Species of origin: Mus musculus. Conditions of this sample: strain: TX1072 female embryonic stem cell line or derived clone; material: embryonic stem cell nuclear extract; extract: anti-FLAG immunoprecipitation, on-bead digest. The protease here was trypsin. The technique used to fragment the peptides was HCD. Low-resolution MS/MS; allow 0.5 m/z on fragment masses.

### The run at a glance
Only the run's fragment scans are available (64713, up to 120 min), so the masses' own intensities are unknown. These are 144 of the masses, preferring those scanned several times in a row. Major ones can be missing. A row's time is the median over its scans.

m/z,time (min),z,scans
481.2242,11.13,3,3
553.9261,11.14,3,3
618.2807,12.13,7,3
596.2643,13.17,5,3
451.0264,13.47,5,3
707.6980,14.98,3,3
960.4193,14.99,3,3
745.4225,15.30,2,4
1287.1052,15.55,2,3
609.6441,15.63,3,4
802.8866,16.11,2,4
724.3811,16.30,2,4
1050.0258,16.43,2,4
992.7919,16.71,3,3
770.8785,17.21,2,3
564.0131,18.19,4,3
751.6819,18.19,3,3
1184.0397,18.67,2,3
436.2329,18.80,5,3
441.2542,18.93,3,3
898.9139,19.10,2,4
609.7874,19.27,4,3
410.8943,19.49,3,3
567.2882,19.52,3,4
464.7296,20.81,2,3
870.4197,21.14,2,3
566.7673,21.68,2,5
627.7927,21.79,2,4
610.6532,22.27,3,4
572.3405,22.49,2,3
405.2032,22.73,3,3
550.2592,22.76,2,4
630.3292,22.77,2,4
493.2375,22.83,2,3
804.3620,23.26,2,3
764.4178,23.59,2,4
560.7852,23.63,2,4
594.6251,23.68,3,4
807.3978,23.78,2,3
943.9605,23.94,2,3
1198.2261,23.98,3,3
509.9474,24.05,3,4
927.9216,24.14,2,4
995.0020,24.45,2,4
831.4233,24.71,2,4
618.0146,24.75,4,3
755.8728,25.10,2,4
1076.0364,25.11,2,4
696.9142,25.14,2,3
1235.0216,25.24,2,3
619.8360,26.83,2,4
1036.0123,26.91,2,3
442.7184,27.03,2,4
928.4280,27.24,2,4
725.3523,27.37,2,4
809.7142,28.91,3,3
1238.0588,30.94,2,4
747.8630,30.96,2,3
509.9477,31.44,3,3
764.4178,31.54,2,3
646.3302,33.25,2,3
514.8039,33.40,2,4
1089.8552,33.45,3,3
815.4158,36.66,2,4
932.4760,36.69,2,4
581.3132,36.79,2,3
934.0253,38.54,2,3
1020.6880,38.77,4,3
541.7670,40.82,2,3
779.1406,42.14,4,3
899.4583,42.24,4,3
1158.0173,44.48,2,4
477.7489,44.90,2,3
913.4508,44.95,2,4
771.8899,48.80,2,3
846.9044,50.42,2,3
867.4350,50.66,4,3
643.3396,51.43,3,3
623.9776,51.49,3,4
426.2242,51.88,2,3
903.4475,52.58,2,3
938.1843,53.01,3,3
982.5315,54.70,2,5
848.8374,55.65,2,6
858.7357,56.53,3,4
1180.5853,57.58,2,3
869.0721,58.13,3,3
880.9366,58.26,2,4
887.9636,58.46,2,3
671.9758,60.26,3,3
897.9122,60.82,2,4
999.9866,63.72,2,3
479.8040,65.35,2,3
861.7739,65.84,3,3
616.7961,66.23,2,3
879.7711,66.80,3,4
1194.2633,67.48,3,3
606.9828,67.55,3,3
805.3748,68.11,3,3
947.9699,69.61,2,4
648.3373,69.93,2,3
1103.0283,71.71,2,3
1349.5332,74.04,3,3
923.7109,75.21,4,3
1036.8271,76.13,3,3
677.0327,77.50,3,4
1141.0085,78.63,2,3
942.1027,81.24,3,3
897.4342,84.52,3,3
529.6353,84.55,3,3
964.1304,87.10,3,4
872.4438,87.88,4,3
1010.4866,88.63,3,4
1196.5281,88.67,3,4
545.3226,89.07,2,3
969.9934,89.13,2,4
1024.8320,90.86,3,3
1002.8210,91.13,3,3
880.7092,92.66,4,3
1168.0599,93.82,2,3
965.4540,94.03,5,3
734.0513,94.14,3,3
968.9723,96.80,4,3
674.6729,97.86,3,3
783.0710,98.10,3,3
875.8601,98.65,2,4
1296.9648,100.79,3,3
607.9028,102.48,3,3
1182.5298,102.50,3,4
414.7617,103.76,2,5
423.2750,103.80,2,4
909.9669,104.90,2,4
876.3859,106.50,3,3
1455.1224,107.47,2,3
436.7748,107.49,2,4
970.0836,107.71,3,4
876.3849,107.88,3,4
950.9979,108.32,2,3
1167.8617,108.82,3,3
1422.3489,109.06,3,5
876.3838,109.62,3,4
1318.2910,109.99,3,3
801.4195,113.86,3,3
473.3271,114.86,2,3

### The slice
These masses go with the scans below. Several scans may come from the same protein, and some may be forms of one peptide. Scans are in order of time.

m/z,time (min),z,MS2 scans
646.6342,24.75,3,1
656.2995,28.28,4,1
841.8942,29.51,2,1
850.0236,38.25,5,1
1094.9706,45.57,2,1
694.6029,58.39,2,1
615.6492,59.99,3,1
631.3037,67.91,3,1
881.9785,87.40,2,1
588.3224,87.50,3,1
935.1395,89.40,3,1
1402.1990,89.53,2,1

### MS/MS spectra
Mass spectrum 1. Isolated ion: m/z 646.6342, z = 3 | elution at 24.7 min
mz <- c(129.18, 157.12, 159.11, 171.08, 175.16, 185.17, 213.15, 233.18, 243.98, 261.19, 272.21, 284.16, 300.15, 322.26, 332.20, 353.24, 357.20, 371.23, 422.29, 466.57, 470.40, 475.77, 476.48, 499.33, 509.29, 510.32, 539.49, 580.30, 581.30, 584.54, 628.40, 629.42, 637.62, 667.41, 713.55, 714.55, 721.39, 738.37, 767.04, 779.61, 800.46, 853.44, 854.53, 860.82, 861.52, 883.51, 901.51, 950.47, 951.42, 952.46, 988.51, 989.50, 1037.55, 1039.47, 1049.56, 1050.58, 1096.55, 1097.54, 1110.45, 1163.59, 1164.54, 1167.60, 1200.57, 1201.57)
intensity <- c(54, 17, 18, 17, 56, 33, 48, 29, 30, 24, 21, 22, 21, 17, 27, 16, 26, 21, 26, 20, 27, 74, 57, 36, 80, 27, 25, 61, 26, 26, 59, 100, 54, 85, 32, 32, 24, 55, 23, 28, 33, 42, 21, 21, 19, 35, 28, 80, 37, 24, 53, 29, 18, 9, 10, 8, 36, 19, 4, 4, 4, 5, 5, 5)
Annotated peaks:
175.16: y1
422.29: y4
509.29: y5
580.30: y6
667.41: y7
738.37: y8
853.44: y9
950.47: y10
475.77: y10++
1037.55: y11
357.20: b3
800.46: b8
901.51: b9
988.51: b10
1200.57: b12
157.12: y1-H2O
721.39: y8-NH3
883.51: b9-H2O
510.32: y5 isotope
581.30: y6 isotope
854.53: y9 isotope
951.42: y10 isotope
989.50: b10 isotope
Top hit: KDLTGGDLTSPDASASSCGR
Match confidence: near certain, 99%
Protein: Neurabin-1 (Ppp1r9a, H3BJD6)

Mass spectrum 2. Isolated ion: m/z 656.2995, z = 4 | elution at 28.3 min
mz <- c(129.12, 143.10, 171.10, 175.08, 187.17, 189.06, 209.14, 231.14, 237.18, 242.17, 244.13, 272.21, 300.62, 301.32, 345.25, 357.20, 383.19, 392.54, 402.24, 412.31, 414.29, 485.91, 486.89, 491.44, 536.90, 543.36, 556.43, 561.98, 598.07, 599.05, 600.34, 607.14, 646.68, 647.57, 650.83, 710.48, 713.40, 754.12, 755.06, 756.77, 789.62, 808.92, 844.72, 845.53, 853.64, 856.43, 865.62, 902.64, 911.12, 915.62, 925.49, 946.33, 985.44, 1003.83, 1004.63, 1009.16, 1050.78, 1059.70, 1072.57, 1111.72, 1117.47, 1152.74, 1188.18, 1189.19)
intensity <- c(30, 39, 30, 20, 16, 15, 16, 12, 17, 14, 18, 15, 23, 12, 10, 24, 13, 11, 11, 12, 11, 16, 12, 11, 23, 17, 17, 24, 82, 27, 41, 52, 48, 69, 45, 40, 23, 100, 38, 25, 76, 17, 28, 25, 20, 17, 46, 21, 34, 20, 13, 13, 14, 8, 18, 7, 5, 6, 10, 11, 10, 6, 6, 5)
Annotated peaks:
925.49: y8
1072.57: y9
536.90: y9++
754.12: y13++
789.62: y14++
853.64: y15++
911.12: y16++
946.33: y17++
1003.83: y18++
1111.72: y20++
171.10: b2
272.21: b3
129.12: y1-H2O
383.19: b4-H2O
713.40: b7-H2O
143.10: a2
244.13: a3
710.48: y12++ or b14++
Top hit: GLTESQDADQASESMFTSERAPHK
Match confidence: near certain, 99%
Protein: 18S rRNA (guanine-N(7))-methyltransferase (Bud23, Q9CY21)

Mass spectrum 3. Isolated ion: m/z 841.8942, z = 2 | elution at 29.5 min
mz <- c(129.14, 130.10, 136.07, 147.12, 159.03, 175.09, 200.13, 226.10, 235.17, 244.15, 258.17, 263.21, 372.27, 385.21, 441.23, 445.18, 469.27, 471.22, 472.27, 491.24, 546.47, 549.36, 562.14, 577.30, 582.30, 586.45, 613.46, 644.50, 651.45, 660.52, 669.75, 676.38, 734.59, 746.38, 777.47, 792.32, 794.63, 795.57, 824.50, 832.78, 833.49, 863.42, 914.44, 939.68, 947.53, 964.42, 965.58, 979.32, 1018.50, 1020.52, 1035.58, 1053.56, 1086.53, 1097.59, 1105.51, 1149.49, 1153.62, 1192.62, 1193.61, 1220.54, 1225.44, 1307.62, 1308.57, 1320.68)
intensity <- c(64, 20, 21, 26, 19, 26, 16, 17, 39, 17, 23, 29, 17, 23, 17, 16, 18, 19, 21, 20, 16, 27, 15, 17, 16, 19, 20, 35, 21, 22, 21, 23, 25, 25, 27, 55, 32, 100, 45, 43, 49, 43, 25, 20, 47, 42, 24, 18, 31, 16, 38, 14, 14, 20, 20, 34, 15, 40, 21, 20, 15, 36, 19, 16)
Annotated peaks:
175.09: y1
491.24: y4
792.32: y7
863.42: y8
964.42: y9
1035.58: y10
1149.49: y11
1220.54: y12
1307.62: y13
263.21: b2
1192.62: b12
1320.68: b13
1018.50: y10-NH3
235.17: a2
832.78: precursor-H2O++
136.07: imm(Y)
965.58: y9 isotope
1193.61: b12 isotope
1308.57: y13 isotope
Top hit: VYISANATAGDEQGMR
Match confidence: near certain, 99%
Protein: TGF-beta-activated kinase 1 and MAP3K7-binding protein 2 (Tab2, Q99K90)

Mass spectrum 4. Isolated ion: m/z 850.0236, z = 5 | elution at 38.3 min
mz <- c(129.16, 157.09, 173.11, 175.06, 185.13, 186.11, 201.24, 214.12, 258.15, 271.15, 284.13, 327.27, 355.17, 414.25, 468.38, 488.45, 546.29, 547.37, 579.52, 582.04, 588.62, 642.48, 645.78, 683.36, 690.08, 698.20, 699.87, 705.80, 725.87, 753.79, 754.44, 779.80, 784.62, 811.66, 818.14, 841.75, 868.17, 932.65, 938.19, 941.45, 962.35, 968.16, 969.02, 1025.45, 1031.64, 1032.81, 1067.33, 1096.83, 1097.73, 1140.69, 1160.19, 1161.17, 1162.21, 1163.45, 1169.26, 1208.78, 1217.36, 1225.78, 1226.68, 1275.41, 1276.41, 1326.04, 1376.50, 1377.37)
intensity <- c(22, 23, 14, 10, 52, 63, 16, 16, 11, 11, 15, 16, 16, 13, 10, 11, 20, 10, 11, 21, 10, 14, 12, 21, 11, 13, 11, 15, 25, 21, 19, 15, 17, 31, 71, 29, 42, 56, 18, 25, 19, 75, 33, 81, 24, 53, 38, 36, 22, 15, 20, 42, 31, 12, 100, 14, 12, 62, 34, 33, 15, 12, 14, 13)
Annotated peaks:
175.06: y1
683.36: y6
968.16: y8
753.79: y13++
1161.17: y20++
1225.78: y21++
1275.41: y22++
185.13: b2
1067.33: b11
1376.50: b15-H2O or y24++
969.02: y8 isotope
Top hit: IAISTPTSKPAAAGQTTTVEEQEAELDQTDGHREPPQSVR
Match confidence: near certain, 99%
Protein: Inner centromere protein (Incenp, Q9WU62)

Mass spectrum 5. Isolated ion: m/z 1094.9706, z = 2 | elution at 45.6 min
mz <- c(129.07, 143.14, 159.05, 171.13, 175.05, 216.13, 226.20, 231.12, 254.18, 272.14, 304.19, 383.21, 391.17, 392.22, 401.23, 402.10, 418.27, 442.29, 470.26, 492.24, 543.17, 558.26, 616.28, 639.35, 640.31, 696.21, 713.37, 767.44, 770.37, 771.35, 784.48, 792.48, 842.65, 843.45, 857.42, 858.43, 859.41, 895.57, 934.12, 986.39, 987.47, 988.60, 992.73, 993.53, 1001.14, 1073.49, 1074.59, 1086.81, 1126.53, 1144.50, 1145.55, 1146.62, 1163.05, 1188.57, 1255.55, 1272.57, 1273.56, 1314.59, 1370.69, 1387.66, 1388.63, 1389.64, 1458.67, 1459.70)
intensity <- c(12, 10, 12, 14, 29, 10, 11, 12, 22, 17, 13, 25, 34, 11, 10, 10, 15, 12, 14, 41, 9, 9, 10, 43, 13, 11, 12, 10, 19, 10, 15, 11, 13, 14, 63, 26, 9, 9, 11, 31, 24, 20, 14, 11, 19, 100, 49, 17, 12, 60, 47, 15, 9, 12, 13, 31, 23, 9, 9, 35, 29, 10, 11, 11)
Compared with scan 2, the neutral mass is about 433.24 Da lighter. Shared peaks include that scan's b2 and b3. Shifted by that mass: that scan's y8 to 492.24 (y4 here), y9 to 639.35 (y5 here).
Annotated peaks:
175.05: y1
304.19: y2
391.17: y3
492.24: y4
639.35: y5
770.37: y6
857.42: y7
986.39: y8
1073.49: y9
1144.50: y10
1272.57: y11
1387.66: y12
1458.67: y13
171.13: b2
272.14: b3
401.23: b4
616.28: b6
1126.53: y10-H2O
1255.55: y11-NH3
254.18: b3-H2O
383.21: b4-H2O
470.26: b5-H2O
713.37: b7-H2O
1314.59: b13-H2O
143.14: a2
392.22: y3 isotope
640.31: y5 isotope
771.35: y6 isotope
858.43: y7 isotope
987.47: y8 isotope
1074.59: y9 isotope
1145.55: y10 isotope
1273.56: y11 isotope
1388.63: y12 isotope
1459.70: y13 isotope
Top hit: GLTESQDADQASESMFTSER
Match confidence: near certain, 99%
Protein: 18S rRNA (guanine-N(7))-methyltransferase (Bud23, Q9CY21)

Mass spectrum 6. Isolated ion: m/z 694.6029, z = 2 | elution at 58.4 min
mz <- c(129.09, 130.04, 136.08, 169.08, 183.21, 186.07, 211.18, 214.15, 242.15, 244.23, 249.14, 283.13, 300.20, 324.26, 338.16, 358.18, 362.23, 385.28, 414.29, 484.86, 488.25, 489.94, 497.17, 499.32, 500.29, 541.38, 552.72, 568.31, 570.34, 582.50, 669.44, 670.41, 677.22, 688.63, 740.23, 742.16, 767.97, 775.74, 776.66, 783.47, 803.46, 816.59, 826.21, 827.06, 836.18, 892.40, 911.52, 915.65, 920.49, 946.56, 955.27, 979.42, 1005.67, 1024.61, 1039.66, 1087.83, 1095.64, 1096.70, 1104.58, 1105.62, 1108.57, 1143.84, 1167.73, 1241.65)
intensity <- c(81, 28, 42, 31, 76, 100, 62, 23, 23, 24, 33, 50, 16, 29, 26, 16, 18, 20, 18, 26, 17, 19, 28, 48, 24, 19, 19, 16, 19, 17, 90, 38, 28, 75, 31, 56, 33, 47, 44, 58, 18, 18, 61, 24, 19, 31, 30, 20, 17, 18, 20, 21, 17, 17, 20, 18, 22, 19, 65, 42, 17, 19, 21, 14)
Annotated peaks: none
Top hit: no peptide assigned

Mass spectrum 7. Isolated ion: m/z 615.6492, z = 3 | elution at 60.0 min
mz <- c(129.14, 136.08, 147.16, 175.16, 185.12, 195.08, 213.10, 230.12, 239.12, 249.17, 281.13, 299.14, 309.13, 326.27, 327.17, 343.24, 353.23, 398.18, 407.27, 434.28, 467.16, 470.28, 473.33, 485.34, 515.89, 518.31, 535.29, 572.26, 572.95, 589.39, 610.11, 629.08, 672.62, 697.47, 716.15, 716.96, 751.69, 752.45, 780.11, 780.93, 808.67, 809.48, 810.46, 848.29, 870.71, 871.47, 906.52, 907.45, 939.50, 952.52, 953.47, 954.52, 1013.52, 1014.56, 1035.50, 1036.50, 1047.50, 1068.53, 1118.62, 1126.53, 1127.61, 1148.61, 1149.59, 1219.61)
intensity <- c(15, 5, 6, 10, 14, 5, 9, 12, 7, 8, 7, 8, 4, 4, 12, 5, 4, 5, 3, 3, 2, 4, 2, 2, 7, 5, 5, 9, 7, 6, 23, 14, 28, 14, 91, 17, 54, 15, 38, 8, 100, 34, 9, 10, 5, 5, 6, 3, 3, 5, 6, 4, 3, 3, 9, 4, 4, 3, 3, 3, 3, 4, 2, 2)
Annotated peaks:
147.16: y1
407.27: y3
535.29: y4
906.52: y7
1035.50: y8
1148.61: y9
1219.61: y10
751.69: y13++
343.24: b3
697.47: b7
939.50: b9
470.28: b9++
1068.53: b10
129.14: y1-H2O
326.27: b3-NH3
907.45: y7 isotope
1036.50: y8 isotope
1149.59: y9 isotope
Top hit: KVDPDAALEELEKMEK
Match confidence: near certain, 99%
Protein: U3 small nucleolar RNA-associated protein 14 homolog A (Utp14a, Q640M1)

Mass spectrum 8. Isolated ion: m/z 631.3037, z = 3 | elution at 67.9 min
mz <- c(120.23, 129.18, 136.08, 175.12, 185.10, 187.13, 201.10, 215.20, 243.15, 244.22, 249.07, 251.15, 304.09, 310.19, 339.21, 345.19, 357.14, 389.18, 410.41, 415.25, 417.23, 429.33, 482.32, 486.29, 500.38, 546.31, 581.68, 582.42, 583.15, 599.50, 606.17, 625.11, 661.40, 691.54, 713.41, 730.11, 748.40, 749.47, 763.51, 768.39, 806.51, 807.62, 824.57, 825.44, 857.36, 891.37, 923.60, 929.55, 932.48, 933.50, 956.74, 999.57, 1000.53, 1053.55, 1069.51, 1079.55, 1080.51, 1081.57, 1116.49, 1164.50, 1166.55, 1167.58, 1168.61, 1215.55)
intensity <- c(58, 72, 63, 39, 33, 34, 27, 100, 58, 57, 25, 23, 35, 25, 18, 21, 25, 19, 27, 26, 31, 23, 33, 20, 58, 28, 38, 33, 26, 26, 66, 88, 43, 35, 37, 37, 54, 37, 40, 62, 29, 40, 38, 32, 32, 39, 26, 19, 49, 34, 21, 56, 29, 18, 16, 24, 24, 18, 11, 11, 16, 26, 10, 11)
Annotated peaks: none
Top hit: no confident match

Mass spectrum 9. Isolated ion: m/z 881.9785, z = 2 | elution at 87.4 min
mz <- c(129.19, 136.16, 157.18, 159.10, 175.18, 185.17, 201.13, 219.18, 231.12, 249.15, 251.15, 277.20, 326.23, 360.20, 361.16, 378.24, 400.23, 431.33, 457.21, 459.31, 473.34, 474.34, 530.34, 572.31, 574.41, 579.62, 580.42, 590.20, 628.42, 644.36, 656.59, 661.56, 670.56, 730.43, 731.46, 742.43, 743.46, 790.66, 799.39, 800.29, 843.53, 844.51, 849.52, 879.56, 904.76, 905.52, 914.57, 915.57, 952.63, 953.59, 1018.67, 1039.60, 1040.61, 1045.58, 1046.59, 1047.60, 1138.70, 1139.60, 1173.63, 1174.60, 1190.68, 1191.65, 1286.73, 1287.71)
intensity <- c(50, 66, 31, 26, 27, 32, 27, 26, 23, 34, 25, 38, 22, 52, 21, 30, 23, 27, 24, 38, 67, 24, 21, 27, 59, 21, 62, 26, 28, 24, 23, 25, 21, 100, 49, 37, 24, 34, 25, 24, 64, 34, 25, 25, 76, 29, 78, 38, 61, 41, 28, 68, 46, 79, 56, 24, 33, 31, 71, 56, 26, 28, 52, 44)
Annotated peaks:
175.18: y1
473.34: y4
574.41: y5
730.43: y7
843.53: y8
914.57: y9
1045.58: y10
1173.63: y11
1286.73: y12
277.20: b2
378.24: b3
849.52: b7
157.18: y1-H2O
360.20: b3-H2O
459.31: b4-H2O
572.31: b5-H2O
249.15: a2
474.34: y4 isotope
731.46: y7 isotope
844.51: y8 isotope
915.57: y9 isotope
1046.59: y10 isotope
1174.60: y11 isotope
1287.71: y12 isotope
Top hit: YLTVLQMAIGVTPSNR
Match confidence: near certain, 99%
Protein: Tight junction protein 1 (Tjp1, A0A0U1RPB2)

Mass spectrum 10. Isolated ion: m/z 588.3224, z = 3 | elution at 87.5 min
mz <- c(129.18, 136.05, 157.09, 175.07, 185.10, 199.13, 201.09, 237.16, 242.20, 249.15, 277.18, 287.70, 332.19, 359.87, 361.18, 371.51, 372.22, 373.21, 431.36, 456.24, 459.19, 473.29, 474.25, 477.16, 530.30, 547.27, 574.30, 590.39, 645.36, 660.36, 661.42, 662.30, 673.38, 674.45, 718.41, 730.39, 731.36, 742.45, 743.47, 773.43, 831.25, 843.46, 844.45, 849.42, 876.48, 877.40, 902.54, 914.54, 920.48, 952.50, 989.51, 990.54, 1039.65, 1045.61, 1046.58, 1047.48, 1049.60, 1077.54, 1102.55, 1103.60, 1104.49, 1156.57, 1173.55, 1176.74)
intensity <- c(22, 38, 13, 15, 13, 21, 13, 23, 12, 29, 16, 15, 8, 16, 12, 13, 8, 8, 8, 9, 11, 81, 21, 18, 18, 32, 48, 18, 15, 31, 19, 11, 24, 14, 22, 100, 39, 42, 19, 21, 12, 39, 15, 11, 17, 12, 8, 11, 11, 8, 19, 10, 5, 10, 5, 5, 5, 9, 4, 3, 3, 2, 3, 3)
The same neutral mass as scan 9, in a different charge state and at about the same time. Shared peaks include scan 9's y1, y4, y5, y7, y8, y9, y10 and y11.
Annotated peaks:
175.07: y1
473.29: y4
237.16: y4++
574.30: y5
287.70: y5++
673.38: y6
730.39: y7
843.46: y8
914.54: y9
1045.61: y10
1173.55: y11
277.18: b2
477.16: b4
590.39: b5
718.41: b6
359.87: b6++
849.42: b7
920.48: b8
157.09: y1-H2O
456.24: y4-NH3
1156.57: y11-NH3
459.19: b4-H2O
902.54: b8-H2O
249.15: a2
136.05: imm(Y)
474.25: y4 isotope
674.45: y6 isotope
731.36: y7 isotope
844.45: y8 isotope
1046.58: y10 isotope
Top hit: YLTVLQMAIGVTPSNR
Match confidence: near certain, 99%
Protein: Tight junction protein 1 (Tjp1, A0A0U1RPB2)

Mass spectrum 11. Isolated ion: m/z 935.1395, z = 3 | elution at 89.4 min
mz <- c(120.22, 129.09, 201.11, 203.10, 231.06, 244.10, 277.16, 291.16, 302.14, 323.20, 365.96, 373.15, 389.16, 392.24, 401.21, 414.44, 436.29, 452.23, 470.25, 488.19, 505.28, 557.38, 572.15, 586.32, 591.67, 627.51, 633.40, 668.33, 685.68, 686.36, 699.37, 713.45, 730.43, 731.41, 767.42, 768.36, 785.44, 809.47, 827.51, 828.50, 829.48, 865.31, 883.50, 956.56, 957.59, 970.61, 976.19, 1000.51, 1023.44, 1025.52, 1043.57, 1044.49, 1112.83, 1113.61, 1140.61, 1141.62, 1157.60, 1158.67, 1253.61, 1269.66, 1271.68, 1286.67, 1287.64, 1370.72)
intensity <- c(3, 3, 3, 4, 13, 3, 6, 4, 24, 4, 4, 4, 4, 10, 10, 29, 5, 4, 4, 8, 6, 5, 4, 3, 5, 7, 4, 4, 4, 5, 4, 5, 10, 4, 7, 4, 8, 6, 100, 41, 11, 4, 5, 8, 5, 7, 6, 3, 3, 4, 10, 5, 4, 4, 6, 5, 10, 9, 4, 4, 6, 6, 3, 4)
Annotated peaks:
291.16: y3
392.24: y4
505.28: y5
633.40: y7
730.43: y8
827.51: y9
414.44: y9++
956.56: y10
1043.57: y11
1157.60: y12
1286.67: y13
231.06: b2
302.14: b3
401.21: b4
488.19: b5
686.36: b7
785.44: b8
1000.51: b10
1113.61: b11
1271.68: b13
1370.72: b14
129.09: y1-H2O
713.45: y8-NH3
809.47: y9-H2O
1025.52: y11-H2O
1140.61: y12-NH3
1269.66: y13-NH3
470.25: b5-H2O
668.33: b7-H2O
1253.61: b13-H2O
203.10: a2
120.22: imm(F)
731.41: y8 isotope
828.50: y9 isotope
1044.49: y11 isotope
1141.62: y12-NH3 isotope
1287.64: y13 isotope
Top hit: TEAVSPTVSQLSAVFENSEPPGALTSGK
Match confidence: near certain, 99%
Protein: Neurabin-1 (Ppp1r9a, H3BJD6)

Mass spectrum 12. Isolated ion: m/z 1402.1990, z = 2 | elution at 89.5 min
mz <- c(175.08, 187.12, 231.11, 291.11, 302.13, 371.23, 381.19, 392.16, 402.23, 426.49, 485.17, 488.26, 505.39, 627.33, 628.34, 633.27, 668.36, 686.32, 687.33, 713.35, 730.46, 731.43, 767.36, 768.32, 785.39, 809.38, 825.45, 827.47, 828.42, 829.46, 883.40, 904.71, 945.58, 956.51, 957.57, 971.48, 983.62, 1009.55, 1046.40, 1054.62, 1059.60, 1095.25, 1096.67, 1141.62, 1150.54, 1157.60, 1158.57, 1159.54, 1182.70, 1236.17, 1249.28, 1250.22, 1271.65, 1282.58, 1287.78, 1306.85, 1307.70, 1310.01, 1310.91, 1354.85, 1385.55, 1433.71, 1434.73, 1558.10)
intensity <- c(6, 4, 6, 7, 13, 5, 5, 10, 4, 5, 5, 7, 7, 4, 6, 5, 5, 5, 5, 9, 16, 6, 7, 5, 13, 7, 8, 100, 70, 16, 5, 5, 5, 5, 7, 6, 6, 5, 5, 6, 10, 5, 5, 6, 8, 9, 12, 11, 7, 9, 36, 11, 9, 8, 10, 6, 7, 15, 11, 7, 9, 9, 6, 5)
Same neutral mass as scan 11, in a different charge state and at about the same time. Recurring here: that scan's y3, y4, y5, y7, y8, y9, y10 and y12.
Annotated peaks:
291.11: y3
392.16: y4
505.39: y5
633.27: y7
730.46: y8
827.47: y9
956.51: y10
1157.60: y12
1433.71: y14
1059.60: y21++
1158.57: y23++
231.11: b2
302.13: b3
686.32: b7
785.39: b8
1271.65: b13
187.12: y2-NH3
713.35: y8-NH3
809.38: y9-H2O
668.36: b7-H2O
767.36: b8-H2O
983.62: b10-NH3
1096.67: b11-NH3
1182.70: b12-H2O
731.43: y8 isotope
1434.73: y14 isotope
Top hit: TEAVSPTVSQLSAVFENSEPPGALTSGK
Match confidence: near certain, 99%
Protein: Neurabin-1 (Ppp1r9a, H3BJD6)

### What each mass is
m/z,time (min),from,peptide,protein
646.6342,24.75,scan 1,KDLTGGDLTSPDASASSCGR,Ppp1r9a
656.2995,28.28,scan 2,GLTESQDADQASESMFTSERAPHK,Bud23
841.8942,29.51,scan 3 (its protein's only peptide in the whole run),VYISANATAGDEQGMR,Tab2 (rests on one peptide)
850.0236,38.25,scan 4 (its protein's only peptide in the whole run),IAISTPTSKPAAAGQTTTVEEQEAELDQTDGHREPPQSVR,Incenp (rests on one peptide)
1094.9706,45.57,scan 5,GLTESQDADQASESMFTSER,Bud23
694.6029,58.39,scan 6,not assigned,-
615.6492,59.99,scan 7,KVDPDAALEELEKMEK,Utp14a
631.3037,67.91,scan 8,not assigned,-
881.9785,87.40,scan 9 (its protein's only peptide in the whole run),YLTVLQMAIGVTPSNR,Tjp1 (rests on one peptide)
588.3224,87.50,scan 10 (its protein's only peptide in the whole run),YLTVLQMAIGVTPSNR,Tjp1 (rests on one peptide)
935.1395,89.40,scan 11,TEAVSPTVSQLSAVFENSEPPGALTSGK,Ppp1r9a
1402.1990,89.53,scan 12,TEAVSPTVSQLSAVFENSEPPGALTSGK,Ppp1r9a

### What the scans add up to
- Scans 1, 11 and 12: 2 peptides of Neurabin-1 (Ppp1r9a, H3BJD6). These scans cover residues 195-222 and 363-382 of its 1292 residues.
- Scans 2 and 5: 2 peptides of 18S rRNA (guanine-N(7))-methyltransferase (Bud23, Q9CY21). These scans cover residues 215-238 of its 281 residues.